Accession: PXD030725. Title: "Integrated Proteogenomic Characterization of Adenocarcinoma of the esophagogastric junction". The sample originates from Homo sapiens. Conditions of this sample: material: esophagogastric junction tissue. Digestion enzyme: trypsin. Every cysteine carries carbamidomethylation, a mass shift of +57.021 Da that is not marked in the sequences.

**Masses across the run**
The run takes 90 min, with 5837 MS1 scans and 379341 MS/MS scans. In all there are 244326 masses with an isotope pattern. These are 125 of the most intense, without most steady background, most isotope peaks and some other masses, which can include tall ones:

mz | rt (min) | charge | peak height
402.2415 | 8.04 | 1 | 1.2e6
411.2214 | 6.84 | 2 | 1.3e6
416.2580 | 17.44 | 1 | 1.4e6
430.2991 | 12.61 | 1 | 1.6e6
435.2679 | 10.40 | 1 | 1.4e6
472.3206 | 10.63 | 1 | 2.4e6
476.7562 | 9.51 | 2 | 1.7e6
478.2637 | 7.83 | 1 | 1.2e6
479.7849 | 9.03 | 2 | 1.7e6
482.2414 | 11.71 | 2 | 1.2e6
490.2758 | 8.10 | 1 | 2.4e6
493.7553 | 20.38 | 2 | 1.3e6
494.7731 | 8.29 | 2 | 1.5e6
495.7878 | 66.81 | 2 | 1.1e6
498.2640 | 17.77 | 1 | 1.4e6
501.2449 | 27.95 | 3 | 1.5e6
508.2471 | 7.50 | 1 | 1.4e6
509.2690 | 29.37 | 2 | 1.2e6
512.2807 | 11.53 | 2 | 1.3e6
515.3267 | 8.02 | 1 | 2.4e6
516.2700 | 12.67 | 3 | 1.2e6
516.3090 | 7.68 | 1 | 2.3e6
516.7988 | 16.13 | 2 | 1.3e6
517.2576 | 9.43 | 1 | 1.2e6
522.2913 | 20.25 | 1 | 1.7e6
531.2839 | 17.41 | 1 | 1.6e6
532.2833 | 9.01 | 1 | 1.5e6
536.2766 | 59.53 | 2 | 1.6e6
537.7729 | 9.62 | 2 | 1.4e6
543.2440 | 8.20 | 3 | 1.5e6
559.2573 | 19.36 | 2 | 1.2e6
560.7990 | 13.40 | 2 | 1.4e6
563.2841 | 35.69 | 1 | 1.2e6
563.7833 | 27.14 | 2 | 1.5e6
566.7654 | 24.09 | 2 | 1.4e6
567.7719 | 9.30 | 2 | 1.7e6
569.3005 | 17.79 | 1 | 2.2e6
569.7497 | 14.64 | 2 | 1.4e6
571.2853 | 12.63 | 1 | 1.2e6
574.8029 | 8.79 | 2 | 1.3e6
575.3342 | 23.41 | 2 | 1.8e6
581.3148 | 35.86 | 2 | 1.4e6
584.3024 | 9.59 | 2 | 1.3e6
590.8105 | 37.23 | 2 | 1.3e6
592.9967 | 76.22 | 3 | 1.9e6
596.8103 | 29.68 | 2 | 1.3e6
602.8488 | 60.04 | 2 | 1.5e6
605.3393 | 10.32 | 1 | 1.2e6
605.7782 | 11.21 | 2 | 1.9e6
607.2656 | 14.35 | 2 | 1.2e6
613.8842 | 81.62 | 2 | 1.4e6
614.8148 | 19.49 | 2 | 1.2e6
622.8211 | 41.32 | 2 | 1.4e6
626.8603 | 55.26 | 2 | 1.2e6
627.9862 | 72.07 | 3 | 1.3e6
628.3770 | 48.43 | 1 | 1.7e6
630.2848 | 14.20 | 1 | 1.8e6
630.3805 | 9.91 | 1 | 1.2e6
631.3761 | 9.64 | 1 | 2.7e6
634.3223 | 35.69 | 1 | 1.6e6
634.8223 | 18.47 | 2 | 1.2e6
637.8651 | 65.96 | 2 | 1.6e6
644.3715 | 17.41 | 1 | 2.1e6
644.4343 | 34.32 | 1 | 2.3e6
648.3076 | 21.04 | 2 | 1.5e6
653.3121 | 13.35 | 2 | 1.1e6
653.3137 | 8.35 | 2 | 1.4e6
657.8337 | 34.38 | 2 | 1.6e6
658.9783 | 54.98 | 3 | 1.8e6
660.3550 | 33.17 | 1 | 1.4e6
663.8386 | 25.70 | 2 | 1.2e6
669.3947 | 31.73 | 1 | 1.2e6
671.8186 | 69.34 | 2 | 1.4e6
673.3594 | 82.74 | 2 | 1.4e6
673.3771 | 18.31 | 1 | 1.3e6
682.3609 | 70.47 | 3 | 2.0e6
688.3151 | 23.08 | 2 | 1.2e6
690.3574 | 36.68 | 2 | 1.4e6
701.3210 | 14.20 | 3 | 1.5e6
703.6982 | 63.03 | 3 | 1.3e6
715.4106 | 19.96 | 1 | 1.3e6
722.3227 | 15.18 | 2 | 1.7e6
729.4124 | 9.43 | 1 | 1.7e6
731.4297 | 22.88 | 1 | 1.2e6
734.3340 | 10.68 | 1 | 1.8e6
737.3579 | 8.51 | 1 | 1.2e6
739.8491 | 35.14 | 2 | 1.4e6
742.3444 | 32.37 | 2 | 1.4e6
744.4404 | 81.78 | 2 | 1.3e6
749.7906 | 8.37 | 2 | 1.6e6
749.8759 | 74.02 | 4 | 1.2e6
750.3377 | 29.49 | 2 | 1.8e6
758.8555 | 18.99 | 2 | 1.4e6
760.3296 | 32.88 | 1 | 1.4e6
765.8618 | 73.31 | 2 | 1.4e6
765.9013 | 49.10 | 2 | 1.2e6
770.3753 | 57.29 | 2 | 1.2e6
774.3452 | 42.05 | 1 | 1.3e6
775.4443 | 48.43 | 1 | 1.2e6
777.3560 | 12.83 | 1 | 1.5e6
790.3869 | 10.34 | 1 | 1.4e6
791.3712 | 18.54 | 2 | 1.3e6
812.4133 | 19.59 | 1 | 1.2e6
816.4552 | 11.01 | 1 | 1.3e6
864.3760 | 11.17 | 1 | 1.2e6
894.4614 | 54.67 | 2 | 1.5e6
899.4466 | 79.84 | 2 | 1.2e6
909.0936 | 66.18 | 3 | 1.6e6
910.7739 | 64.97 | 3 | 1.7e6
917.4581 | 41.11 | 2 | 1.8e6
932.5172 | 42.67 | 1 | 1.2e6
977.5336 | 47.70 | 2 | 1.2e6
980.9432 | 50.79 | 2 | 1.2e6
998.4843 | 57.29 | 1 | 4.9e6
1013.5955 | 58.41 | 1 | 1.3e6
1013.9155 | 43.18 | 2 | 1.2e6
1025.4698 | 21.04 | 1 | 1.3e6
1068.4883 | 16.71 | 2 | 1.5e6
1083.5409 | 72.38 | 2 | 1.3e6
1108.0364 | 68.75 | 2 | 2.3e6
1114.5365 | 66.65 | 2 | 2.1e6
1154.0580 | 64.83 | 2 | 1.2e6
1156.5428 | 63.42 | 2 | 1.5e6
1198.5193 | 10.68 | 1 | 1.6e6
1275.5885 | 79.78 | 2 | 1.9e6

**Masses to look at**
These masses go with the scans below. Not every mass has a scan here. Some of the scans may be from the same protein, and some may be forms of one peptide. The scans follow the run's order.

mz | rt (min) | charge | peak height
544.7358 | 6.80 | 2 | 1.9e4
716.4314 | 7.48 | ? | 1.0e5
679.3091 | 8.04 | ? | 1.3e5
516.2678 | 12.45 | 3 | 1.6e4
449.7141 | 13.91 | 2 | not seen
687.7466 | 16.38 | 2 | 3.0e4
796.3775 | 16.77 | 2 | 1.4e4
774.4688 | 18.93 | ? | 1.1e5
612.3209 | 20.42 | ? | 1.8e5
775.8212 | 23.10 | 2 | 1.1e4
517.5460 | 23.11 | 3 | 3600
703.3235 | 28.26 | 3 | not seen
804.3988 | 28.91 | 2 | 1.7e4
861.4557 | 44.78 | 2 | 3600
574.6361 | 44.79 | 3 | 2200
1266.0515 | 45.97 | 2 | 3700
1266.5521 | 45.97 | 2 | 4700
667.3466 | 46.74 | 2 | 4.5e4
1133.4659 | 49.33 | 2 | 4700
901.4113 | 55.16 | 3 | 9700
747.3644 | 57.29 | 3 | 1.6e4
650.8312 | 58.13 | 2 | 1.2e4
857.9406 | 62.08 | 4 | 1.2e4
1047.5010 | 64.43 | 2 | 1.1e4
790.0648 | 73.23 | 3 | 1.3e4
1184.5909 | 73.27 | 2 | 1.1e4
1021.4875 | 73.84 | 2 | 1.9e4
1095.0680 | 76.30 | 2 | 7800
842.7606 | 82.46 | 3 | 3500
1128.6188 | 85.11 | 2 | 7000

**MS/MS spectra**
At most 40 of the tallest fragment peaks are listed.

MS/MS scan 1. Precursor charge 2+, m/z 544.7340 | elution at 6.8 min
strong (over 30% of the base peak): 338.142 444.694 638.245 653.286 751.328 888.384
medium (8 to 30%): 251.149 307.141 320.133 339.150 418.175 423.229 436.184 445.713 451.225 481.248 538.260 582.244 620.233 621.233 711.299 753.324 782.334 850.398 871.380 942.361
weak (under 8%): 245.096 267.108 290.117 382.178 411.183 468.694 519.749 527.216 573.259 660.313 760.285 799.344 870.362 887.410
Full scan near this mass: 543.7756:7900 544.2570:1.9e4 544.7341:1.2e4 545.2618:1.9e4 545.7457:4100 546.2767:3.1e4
Putative IDs:
* AEHISDECK	0.99
From: Large ribosomal subunit protein uL3 (RPL3, P39023)
Identified fragments: 307.141 (y2) | 436.184 (y3) | 638.245 (y5) | 751.328 (y6) | 888.384 (y7) | 444.694 (y7²⁺) | 338.142 (b3) | 451.225 (b4) | 538.260 (b5) | 653.286 (b6) | 782.334 (b7) | 942.361 (b8) | 290.117 (y2-NH3) | 418.175 (y3-H2O) | 267.108 (y4-H2O²⁺) | 620.233 (y5-H2O) | 870.362 (y7-H2O) | 320.133 (b3-H2O) | 251.149 (internal HI)

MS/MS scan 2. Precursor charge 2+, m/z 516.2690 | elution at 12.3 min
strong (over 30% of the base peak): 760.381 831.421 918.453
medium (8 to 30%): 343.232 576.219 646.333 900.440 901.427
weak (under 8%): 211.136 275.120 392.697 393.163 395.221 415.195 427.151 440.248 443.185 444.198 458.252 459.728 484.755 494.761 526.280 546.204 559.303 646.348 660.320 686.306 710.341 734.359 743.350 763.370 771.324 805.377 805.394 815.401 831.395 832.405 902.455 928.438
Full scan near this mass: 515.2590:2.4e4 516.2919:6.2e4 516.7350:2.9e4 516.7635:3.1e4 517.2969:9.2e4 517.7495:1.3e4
Putative IDs:
* ISANSTDPVK	0.99
From: Low affinity immunoglobulin gamma Fc region receptor II-a (FCGR2A, P12318) (or a close relative)
Identified fragments: 343.232 (y3) | 458.252 (y4) | 559.303 (y5) | 646.348 (y6) | 760.381 (y7) | 831.421 (y8) | 918.453 (y9) | 459.728 (y9²⁺) | 440.248 (y4-H2O) | 743.350 (y7-NH3) | 900.440 (y9-H2O) | 901.427 (y9-NH3)

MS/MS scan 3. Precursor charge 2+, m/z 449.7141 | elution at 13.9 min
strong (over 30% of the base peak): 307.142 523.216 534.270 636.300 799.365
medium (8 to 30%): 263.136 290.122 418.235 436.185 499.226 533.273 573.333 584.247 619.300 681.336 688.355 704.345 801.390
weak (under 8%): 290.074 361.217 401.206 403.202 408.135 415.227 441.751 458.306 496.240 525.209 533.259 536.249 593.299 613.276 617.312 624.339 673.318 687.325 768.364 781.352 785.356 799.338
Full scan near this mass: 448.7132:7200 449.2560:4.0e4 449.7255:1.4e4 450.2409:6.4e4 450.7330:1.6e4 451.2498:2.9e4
Putative IDs:
* VYLSECK	0.90
From: Plasminogen (PLG, P00747)
Identified fragments: 307.142 (y2) | 436.185 (y3) | 523.216 (y4) | 636.300 (y5) | 799.365 (y6) | 263.136 (b2) | 781.352 (y6-H2O)

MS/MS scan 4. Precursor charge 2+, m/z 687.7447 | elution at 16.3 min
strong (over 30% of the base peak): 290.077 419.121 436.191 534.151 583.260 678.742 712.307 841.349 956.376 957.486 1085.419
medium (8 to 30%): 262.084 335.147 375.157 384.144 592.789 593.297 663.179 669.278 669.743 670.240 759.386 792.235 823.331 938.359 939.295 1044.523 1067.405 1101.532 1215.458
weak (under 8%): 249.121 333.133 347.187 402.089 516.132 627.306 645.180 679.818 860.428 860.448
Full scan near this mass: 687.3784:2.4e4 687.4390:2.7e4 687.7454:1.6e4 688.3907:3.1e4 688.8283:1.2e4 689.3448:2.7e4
Putative IDs:
* CEEDEEFTCR	0.99
From: Plasminogen (PLG, P00747)
Identified fragments: 335.147 (y2) | 436.191 (y3) | 583.260 (y4) | 712.307 (y5) | 841.349 (y6) | 956.376 (y7) | 1085.419 (y8) | 290.077 (b2) | 419.121 (b3) | 534.151 (b4) | 792.235 (b6) | 939.295 (b7) | 823.331 (y6-H2O) | 938.359 (y7-H2O) | 1067.405 (y8-H2O) | 516.132 (b4-H2O) | 645.180 (b5-H2O) | 262.084 (a2) | 678.742 (p-H2O²⁺) | 249.121 (internal FT)

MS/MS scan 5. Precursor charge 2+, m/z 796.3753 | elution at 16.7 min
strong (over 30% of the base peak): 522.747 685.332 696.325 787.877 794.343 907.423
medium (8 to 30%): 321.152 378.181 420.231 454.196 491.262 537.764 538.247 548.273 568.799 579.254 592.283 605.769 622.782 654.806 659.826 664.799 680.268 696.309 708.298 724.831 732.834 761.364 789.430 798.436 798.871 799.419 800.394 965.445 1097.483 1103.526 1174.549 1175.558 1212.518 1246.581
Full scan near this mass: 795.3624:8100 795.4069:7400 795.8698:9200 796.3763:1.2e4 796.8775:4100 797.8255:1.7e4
Putative IDs:
* TVFAEHISDECKR	0.99
From: Large ribosomal subunit protein uL3 (RPL3, P39023)
Identified fragments: 592.283 (y4) | 794.343 (y6) | 907.423 (y7) | 522.747 (y8²⁺) | 622.782 (y10²⁺) | 696.325 (y11²⁺) | 548.273 (b5) | 685.332 (b6) | 787.877 (p-NH3²⁺)

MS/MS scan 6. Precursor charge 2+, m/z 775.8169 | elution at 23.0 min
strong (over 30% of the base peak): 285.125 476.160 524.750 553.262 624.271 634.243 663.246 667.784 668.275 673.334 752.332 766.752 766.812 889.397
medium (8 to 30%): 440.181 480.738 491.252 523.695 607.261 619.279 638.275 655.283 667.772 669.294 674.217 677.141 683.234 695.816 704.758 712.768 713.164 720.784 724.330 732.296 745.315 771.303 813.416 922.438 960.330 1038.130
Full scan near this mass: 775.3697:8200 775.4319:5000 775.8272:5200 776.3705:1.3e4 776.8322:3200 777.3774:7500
Putative IDs:
* SESGDWHCTASWK	0.99
From: Nucleoporin SEH1 (SEH1L, Q96EE3)
Identified fragments: 491.252 (y4) | 752.332 (y6) | 889.397 (y7) | 624.271 (y10²⁺) | 667.784 (y11²⁺) | 732.296 (y12²⁺) | 476.160 (b5) | 766.812 (p-H2O²⁺)

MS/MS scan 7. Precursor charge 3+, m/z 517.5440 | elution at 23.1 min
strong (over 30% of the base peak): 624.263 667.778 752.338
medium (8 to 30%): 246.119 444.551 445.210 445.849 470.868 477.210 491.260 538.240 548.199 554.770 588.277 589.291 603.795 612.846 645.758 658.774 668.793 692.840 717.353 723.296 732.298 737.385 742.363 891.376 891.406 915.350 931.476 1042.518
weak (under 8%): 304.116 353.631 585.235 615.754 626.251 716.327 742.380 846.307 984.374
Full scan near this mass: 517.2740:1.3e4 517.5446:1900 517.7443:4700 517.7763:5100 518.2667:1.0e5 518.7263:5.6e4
Same neutral mass as scan 6, at another charge and at about the same time. Shared peaks include that scan's y4, y6, y10²⁺, y11²⁺ and y12²⁺.
Putative IDs:
* SESGDWHCTASWK	0.99
From: Nucleoporin SEH1 (SEH1L, Q96EE3)
Identified fragments: 491.260 (y4) | 752.338 (y6) | 538.240 (y8²⁺) | 624.263 (y10²⁺) | 667.778 (y11²⁺) | 732.298 (y12²⁺) | 304.116 (b3) | 615.754 (y10-NH3²⁺) | 658.774 (y11-H2O²⁺) | 723.296 (y12-H2O²⁺)

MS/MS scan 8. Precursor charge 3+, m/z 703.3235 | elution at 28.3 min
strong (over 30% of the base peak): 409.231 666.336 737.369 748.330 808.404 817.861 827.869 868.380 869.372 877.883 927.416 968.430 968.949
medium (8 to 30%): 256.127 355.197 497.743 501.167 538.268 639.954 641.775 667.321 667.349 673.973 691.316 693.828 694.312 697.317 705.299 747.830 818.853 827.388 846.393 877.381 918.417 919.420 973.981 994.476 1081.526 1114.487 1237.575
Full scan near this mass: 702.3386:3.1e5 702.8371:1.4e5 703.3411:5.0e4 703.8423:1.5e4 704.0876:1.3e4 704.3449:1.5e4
Putative IDs:
* ATTVTGT(-h2o)PCQDWAAQEPHR	0.85
* something else	0.15
From: Plasminogen (PLG, P00747)
Identified fragments: 409.231 (y3) | 538.268 (y4) | 666.336 (y5) | 737.369 (y6) | 808.404 (y7) | 994.476 (y8) | 497.743 (y8²⁺) | 1237.575 (y10) | 747.830 (y12²⁺) | 817.861 (y14²⁺) | 868.380 (y15²⁺) | 968.430 (y17²⁺) | 1114.487 (b11) | 256.127 (b3-H2O) | 355.197 (b4-H2O) | 697.317 (p-H2O³⁺) | 748.330 (y12²⁺ isotope)

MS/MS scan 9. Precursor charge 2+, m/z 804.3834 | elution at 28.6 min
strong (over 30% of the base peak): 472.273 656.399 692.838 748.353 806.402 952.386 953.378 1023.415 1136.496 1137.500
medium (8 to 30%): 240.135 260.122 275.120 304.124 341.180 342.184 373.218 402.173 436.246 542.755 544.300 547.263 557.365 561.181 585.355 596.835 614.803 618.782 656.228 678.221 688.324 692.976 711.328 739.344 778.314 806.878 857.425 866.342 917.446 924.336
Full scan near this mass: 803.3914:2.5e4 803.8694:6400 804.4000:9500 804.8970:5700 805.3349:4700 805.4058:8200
Putative IDs:
* ITGTVLASSGDDGCVR	0.80
* something else	0.20
From: Nucleoporin SEH1 (SEH1L, Q96EE3), if the peptide is right
Identified fragments: 778.314 (y7) | 952.386 (y9) | 1023.415 (y10) | 1136.496 (y11) | 472.273 (b5) | 585.355 (b6) | 656.399 (b7) | 688.324 (y14-H2O²⁺) | 739.344 (y15-NH3²⁺) | 557.365 (a6) | 260.122 (internal TGT)

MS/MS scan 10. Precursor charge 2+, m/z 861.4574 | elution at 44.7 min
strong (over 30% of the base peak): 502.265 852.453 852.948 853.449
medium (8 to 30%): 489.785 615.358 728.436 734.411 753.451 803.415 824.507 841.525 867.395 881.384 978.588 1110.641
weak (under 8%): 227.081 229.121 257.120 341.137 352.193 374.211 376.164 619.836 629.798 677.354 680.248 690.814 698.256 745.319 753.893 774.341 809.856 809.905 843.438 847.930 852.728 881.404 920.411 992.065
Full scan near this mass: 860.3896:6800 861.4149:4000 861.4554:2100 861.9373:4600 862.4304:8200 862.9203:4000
Putative IDs:
* QQINEMHLLIQQAR	0.99
From: Exosome complex component 10 (EXOSC10, Q01780)
Identified fragments: 374.211 (y3) | 502.265 (y4) | 615.358 (y5) | 728.436 (y6) | 841.525 (y7) | 978.588 (y8) | 489.785 (y8²⁺) | 619.836 (y10²⁺) | 257.120 (b2) | 881.384 (b7) | 824.507 (y7-NH3) | 352.193 (b3-H2O) | 852.453 (p-H2O²⁺) | 852.948 (p-NH3²⁺) | 853.449 (p-NH3²⁺ isotope)

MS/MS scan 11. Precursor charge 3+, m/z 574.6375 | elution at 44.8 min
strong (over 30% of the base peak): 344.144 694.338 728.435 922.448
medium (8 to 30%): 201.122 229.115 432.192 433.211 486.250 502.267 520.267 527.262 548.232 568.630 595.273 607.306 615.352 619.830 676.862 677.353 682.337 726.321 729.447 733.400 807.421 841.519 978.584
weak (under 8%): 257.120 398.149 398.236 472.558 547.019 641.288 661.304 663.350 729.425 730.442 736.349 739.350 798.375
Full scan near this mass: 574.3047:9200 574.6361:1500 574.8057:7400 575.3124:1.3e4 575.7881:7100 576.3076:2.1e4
The same neutral mass as scan 10, at another charge and at about the same time. Recurring here: that scan's b2, y4, y5, y6, y7, y8 and y10²⁺.
Putative IDs:
* QQINEMHLLIQQAR	0.99
From: Exosome complex component 10 (EXOSC10, Q01780)
Identified fragments: 502.267 (y4) | 615.352 (y5) | 728.435 (y6) | 841.519 (y7) | 978.584 (y8) | 619.830 (y10²⁺) | 676.862 (y11²⁺) | 733.400 (y12²⁺) | 257.120 (b2) | 595.273 (b5-H2O) | 726.321 (b6-H2O) | 432.192 (b7-H2O²⁺) | 568.630 (p-H2O³⁺) | 398.149 (internal EMH)

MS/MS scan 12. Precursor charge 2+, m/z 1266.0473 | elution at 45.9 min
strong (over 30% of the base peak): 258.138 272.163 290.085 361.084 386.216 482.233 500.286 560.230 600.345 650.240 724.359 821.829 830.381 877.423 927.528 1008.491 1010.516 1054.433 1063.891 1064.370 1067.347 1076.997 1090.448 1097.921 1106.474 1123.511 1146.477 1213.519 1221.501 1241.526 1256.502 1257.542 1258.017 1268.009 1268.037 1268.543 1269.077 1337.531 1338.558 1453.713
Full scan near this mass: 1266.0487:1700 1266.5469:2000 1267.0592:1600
Putative IDs:
* QLEETNNDYETADGGYMTLNPR	0.60
* something else	0.40
From: Low affinity immunoglobulin gamma Fc region receptor II-a (FCGR2A, P12318), if the peptide is right
Identified fragments: 386.216 (y3) | 600.345 (y5) | 1008.491 (y9) | 1123.511 (y10) | 1337.531 (b11) | 877.423 (y7-NH3) | 1106.474 (y10-NH3) | 482.233 (b4-H2O) | 1090.448 (b9-NH3) | 1257.542 (p-NH3²⁺)

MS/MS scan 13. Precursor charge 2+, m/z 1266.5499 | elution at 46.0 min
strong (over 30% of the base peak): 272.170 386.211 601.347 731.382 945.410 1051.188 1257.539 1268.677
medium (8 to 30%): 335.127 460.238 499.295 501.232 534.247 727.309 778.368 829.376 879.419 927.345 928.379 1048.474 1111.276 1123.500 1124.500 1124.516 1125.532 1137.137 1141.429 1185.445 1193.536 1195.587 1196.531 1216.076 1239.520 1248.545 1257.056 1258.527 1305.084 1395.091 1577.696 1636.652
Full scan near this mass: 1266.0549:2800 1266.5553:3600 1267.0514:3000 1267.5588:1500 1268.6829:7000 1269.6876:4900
Putative IDs:
* QLEETNNDYETADGGYMTLNPR isolated at M+1	0.65
* QLEETNN(deam)DYETADGGYMTLNPR	0.10
* QLEETN(deam)NDYETADGGYMTLNPR	0.10
* something else	0.15
Deamidation and a 13C precursor both add about 1 Da.
From: Low affinity immunoglobulin gamma Fc region receptor II-a (FCGR2A, P12318)
Identified fragments under the best match: 272.170 (y2) | 386.211 (y3) | 499.295 (y4) | 731.382 (y6) | 1123.500 (y10) | 1257.056 (p-H2O²⁺) | 1257.539 (p-NH3²⁺) | 1124.500 (y10 isotope)

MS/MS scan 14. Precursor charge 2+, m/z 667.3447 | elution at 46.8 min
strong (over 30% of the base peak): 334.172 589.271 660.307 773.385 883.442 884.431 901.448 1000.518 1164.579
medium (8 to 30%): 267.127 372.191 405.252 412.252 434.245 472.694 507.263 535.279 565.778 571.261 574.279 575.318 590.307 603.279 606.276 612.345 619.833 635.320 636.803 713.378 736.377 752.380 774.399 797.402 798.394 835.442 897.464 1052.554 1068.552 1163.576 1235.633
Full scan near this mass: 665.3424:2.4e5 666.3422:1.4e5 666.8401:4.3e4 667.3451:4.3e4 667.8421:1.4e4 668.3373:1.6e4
Putative IDs:
* VAYVQLAHGQTF	0.99
From: Large ribosomal subunit protein uL23m (MRPL23, Q16540)
Identified fragments: 589.271 (y5) | 660.307 (y6) | 773.385 (y7) | 901.448 (y8) | 1000.518 (y9) | 1163.576 (y10) | 334.172 (b3) | 571.261 (y5-H2O) | 883.442 (y8-H2O) | 884.431 (y8-NH3) | 412.252 (internal VQLA)

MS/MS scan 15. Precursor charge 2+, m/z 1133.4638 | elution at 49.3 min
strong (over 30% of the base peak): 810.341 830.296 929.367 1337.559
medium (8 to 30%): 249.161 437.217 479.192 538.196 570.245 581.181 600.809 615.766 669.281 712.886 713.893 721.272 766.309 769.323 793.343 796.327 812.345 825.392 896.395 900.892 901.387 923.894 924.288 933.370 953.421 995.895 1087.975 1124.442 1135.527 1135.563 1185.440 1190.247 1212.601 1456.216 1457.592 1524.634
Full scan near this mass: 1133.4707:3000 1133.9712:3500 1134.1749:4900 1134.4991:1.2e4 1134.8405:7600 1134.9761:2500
Putative IDs:
* LYDYCDVPQCAAPSFDCGK	0.60
* something else	0.40
From: Plasminogen (PLG, P00747), if the peptide is right
Identified fragments: 479.192 (y4) | 810.341 (y7) | 1337.559 (y12) | 669.281 (y12²⁺) | 830.296 (b6) | 929.367 (b7) | 249.161 (a2) | 538.196 (internal YCDV)

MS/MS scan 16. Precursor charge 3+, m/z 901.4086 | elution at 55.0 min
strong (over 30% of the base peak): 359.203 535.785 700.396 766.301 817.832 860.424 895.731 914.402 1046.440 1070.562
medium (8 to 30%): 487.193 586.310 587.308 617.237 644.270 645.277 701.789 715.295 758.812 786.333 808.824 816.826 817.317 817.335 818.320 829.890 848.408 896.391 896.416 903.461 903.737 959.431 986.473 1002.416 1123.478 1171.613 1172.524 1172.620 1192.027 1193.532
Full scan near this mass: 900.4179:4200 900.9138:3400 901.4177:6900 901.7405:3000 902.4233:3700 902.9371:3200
Putative IDs:
* AHDYEVAQMGNADETPICLEVPSR	0.99
From: Pogo transposable element with KRAB domain (POGK, Q9P215)
Identified fragments: 359.203 (y3) | 587.308 (y5) | 700.396 (y6) | 860.424 (y7) | 1070.562 (y9) | 535.785 (y9²⁺) | 1171.613 (y10) | 586.310 (y10²⁺) | 487.193 (b4) | 715.295 (b6) | 786.333 (b7) | 914.402 (b8) | 644.270 (b12²⁺) | 701.789 (b13²⁺) | 766.301 (b14²⁺) | 816.826 (b15²⁺) | 1172.524 (b21²⁺) | 896.391 (b8-H2O) | 895.731 (p-NH3³⁺) | 817.335 (b15²⁺ isotope) | 817.832 (b15²⁺ 2nd isotope)

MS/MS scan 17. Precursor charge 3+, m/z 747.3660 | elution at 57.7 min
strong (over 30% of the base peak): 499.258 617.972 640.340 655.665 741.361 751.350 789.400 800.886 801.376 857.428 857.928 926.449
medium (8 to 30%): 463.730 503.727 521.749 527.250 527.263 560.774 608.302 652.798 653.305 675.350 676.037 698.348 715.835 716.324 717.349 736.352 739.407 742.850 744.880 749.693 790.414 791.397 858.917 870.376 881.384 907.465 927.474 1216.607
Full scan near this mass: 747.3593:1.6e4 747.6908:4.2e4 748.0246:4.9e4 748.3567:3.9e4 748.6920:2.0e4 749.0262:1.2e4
Putative IDs:
* FEIHIVAQFDNHNSQVWR	0.90
From: Nucleoporin SEH1 (SEH1L, Q96EE3)
Identified fragments: 675.350 (y5) | 789.400 (y6) | 926.449 (y7) | 463.730 (y7²⁺) | 715.835 (y11²⁺) | 751.350 (y12²⁺) | 800.886 (y13²⁺) | 857.428 (y14²⁺) | 698.348 (y17³⁺) | 527.263 (b4) | 640.340 (b5) | 739.407 (b6) | 742.850 (y12-NH3²⁺) | 717.349 (b12-H2O²⁺) | 741.361 (p-H2O³⁺) | 857.928 (y14²⁺ isotope)

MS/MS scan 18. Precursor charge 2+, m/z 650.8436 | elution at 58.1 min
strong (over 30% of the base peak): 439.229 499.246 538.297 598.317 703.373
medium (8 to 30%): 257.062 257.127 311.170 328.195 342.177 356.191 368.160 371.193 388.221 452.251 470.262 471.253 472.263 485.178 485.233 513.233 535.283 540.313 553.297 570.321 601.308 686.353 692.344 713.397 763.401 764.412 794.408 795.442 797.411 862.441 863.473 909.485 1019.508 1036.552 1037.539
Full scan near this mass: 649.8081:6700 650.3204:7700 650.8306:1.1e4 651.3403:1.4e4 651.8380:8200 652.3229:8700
Putative IDs:
* LEQQVPVNQVF	0.75
* something else	0.25
From: Large ribosomal subunit protein uL3 (RPL3, P39023), if the peptide is right
Identified fragments: 703.373 (y6) | 371.193 (b3) | 499.246 (b4) | 598.317 (b5) | 1036.552 (b9) | 686.353 (y6-NH3) | 1019.508 (b9-NH3) | 471.253 (a4) | 570.321 (a5) | 311.170 (internal PVN) | 342.177 (internal VNQ) | 356.191 (internal QQV) | 439.229 (internal PVNQ) | 485.233 (internal EQQV) | 538.297 (internal PVNQV)

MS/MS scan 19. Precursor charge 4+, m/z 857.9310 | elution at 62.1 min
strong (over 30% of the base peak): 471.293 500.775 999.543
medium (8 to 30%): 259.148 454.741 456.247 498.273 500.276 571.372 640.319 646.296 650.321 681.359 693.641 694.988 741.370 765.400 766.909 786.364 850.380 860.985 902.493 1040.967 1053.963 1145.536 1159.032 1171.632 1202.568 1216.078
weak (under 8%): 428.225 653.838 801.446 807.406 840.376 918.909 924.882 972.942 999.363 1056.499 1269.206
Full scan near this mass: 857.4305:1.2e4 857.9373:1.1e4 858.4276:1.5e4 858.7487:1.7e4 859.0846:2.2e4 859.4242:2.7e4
Putative IDs:
* LENVLFGPHDCSHAPPDGYPIIPTSGSVPVQK	0.60
* something else	0.40
From: Exosome complex component 10 (EXOSC10, Q01780), if the peptide is right
Identified fragments: 471.293 (y4) | 801.446 (y8) | 902.493 (y9) | 999.543 (y10) | 500.276 (y10²⁺) | 456.247 (b4) | 1053.963 (b19²⁺) | 1159.032 (b21²⁺) | 1202.568 (y23-H2O²⁺)

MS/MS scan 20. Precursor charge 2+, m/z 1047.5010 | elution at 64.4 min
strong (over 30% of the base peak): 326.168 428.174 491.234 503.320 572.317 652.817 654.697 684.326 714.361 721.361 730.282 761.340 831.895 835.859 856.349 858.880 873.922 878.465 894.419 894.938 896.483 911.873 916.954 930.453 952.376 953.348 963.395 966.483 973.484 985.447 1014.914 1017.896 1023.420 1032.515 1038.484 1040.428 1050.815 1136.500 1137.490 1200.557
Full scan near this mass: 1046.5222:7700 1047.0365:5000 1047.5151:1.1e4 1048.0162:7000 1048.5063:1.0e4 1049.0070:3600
Putative IDs:
* VSWNITGTVLASSGDDGCVR	0.60
* something else	0.40
From: Nucleoporin SEH1 (SEH1L, Q96EE3), if the peptide is right
Identified fragments: 491.234 (y4) | 952.376 (y9) | 1023.420 (y10) | 1136.500 (y11) | 684.326 (b6-NH3) | 1038.484 (p-H2O²⁺)

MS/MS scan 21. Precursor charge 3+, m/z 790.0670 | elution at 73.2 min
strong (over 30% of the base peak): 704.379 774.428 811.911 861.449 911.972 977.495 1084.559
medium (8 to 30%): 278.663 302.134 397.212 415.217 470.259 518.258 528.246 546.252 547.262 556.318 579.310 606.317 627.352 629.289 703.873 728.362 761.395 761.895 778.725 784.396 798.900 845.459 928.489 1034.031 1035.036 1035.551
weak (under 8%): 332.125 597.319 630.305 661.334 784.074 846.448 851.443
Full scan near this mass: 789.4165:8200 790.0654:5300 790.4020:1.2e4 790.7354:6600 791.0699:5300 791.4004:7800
Putative IDs:
* AETLMTVTDPVHDIAFAPNLGR	0.99
From: Nucleoporin SEH1 (SEH1L, Q96EE3)
Identified fragments: 556.318 (y5) | 278.663 (y5²⁺) | 627.352 (y6) | 774.428 (y7) | 845.459 (y8) | 703.873 (y13²⁺) | 761.395 (y14²⁺) | 811.911 (y15²⁺) | 861.449 (y16²⁺) | 911.972 (y17²⁺) | 977.495 (y18²⁺) | 1034.031 (y19²⁺) | 1084.559 (y20²⁺) | 302.134 (b3) | 415.217 (b4) | 546.252 (b5) | 397.212 (b4-H2O) | 528.246 (b5-H2O) | 629.289 (b6-H2O) | 728.362 (b7-H2O) | 518.258 (a5) | 784.074 (p-H2O³⁺) | 784.396 (p-NH3³⁺) | 761.895 (y14²⁺ isotope)

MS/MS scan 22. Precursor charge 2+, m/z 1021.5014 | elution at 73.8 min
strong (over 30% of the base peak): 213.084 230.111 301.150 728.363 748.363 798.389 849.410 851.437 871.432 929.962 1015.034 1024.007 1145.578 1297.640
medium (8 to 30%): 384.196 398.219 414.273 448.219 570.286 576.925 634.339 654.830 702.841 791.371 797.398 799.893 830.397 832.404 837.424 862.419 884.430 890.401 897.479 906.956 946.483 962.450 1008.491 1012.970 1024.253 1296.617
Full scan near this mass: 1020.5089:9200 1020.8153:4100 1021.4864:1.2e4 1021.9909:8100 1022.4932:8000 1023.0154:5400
Putative IDs:
* AETLMTVTDPVHDIAFAPN	0.70
* something else	0.30
From: Nucleoporin SEH1 (SEH1L, Q96EE3), if the peptide is right
Identified fragments: 230.111 (y2) | 301.150 (y3) | 448.219 (y4) | 884.430 (y8) | 1296.617 (y12) | 962.450 (b9) | 871.432 (b16²⁺) | 906.956 (b17²⁺) | 213.084 (y2-NH3) | 728.363 (b7-H2O) | 862.419 (b16-H2O²⁺) | 946.483 (b18-H2O²⁺) | 1012.970 (p-NH3²⁺)

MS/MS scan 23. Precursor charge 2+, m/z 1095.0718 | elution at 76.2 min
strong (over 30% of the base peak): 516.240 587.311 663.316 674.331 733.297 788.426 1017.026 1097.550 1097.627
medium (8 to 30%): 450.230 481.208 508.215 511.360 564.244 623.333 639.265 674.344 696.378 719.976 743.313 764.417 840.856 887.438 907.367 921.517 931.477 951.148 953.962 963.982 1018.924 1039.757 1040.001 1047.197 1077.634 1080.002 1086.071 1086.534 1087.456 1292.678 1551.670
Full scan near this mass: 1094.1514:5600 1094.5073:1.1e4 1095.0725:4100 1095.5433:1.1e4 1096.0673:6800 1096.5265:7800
Putative IDs:
* AQYSNWLLAGNLALSPTGNAK	0.60
* something else	0.40
From: Pogo transposable element with KRAB domain (POGK, Q9P215), if the peptide is right
Identified fragments: 587.311 (y6) | 674.344 (y7) | 564.244 (b5) | 733.297 (b6-NH3) | 1086.534 (b10-H2O) | 1086.071 (p-H2O²⁺)

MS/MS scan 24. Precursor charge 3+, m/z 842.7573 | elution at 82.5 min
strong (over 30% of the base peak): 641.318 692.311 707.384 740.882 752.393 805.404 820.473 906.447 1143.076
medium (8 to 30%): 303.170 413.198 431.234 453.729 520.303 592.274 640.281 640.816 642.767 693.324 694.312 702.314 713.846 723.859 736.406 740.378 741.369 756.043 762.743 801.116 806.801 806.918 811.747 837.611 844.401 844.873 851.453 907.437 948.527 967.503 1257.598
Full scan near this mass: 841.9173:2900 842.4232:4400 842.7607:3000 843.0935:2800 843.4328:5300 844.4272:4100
Putative IDs:
* LEPPWINVLQEDSVTLTCQGAR	0.60
* something else	0.40
From: Low affinity immunoglobulin gamma Fc region receptor II-a (FCGR2A, P12318), if the peptide is right
Identified fragments: 431.234 (y4) | 692.311 (y6) | 805.404 (y7) | 906.447 (y8) | 453.729 (y8²⁺) | 736.406 (b6)

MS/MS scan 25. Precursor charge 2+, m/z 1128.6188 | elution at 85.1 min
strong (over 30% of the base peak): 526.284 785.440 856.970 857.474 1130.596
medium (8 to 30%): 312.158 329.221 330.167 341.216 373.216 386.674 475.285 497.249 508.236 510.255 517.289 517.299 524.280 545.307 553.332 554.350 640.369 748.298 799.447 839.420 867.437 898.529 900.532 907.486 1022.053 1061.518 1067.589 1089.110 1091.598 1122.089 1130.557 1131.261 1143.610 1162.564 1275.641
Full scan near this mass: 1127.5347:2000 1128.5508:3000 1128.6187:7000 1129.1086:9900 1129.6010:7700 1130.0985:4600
Putative IDs:
* TIVETPPMVVVGIVGYVETPR	0.45
* something else	0.55
From: Large ribosomal subunit protein uL3 (RPL3, P39023), if the peptide is right
Identified fragments: 373.216 (y3) | 856.970 (y16²⁺) | 907.486 (y17²⁺) | 1067.589 (b10) | 799.447 (y15-H2O²⁺) | 526.284 (b5-H2O) | 857.474 (y16²⁺ isotope)

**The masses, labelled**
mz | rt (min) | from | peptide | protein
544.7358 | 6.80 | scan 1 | AEHISDECK | RPL3
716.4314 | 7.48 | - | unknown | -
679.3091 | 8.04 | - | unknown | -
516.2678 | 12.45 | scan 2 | ISANSTDPVK | FCGR2A (or a close relative)
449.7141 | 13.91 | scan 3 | VYLSECK | PLG
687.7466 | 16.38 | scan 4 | CEEDEEFTCR | PLG
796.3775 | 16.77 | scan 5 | TVFAEHISDECKR | RPL3
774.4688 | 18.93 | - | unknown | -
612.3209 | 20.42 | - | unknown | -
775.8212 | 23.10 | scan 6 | SESGDWHCTASWK | SEH1L
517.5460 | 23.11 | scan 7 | SESGDWHCTASWK | SEH1L
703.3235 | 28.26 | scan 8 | ATTVTGT(-h2o)PCQDWAAQEPHR | PLG
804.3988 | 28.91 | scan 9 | ITGTVLASSGDDGCVR (uncertain) | SEH1L, if the peptide is right
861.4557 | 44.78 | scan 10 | QQINEMHLLIQQAR | EXOSC10
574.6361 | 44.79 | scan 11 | QQINEMHLLIQQAR | EXOSC10
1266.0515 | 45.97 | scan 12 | QLEETNNDYETADGGYMTLNPR (uncertain) | FCGR2A, if the peptide is right
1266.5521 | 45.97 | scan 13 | QLEETNNDYETADGGYMTLNPR isolated at M+1 (uncertain) | FCGR2A
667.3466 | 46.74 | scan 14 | VAYVQLAHGQTF | MRPL23
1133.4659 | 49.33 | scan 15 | LYDYCDVPQCAAPSFDCGK (uncertain) | PLG, if the peptide is right
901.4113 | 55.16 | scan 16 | AHDYEVAQMGNADETPICLEVPSR | POGK
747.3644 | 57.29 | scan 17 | FEIHIVAQFDNHNSQVWR | SEH1L
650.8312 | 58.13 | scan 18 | LEQQVPVNQVF (uncertain) | RPL3, if the peptide is right
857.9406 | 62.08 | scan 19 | LENVLFGPHDCSHAPPDGYPIIPTSGSVPVQK (uncertain) | EXOSC10, if the peptide is right
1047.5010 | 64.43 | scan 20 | VSWNITGTVLASSGDDGCVR (uncertain) | SEH1L, if the peptide is right
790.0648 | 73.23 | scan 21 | AETLMTVTDPVHDIAFAPNLGR | SEH1L
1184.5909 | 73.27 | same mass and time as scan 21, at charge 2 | AETLMTVTDPVHDIAFAPNLGR | SEH1L
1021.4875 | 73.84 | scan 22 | AETLMTVTDPVHDIAFAPN (uncertain) | SEH1L, if the peptide is right
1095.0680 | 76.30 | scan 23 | AQYSNWLLAGNLALSPTGNAK (uncertain) | POGK, if the peptide is right
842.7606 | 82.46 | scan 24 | LEPPWINVLQEDSVTLTCQGAR (uncertain) | FCGR2A, if the peptide is right
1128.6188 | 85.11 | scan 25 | TIVETPPMVVVGIVGYVETPR (only a guess) | RPL3, if the peptide is right

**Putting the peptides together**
- Scans 1 and 5: 2 peptides of Large ribosomal subunit protein uL3 (RPL3, P39023). These scans cover residues 104-116 of its 403 residues. Scans 18 and 25 may belong here too.
- Scans 2 and 13: 2 peptides of Low affinity immunoglobulin gamma Fc region receptor II-a (FCGR2A, P12318). These scans cover residues 246-255 and 273-294 of its 317 residues. 1 of the peptides could also come from a close relative. Scans 12 and 24 may belong here too.
- Scans 3, 4 and 8: 3 peptides of Plasminogen (PLG, P00747). These scans cover residues 53-62, 98-104 and 494-512 of its 810 residues. Scan 15 may belong here too.
- Scans 6, 7, 17 and 21: 3 peptides of Nucleoporin SEH1 (SEH1L, Q96EE3). These scans cover residues 42-54, 212-233 and 266-283 of its 360 residues. Scans 9, 20 and 22 may belong here too.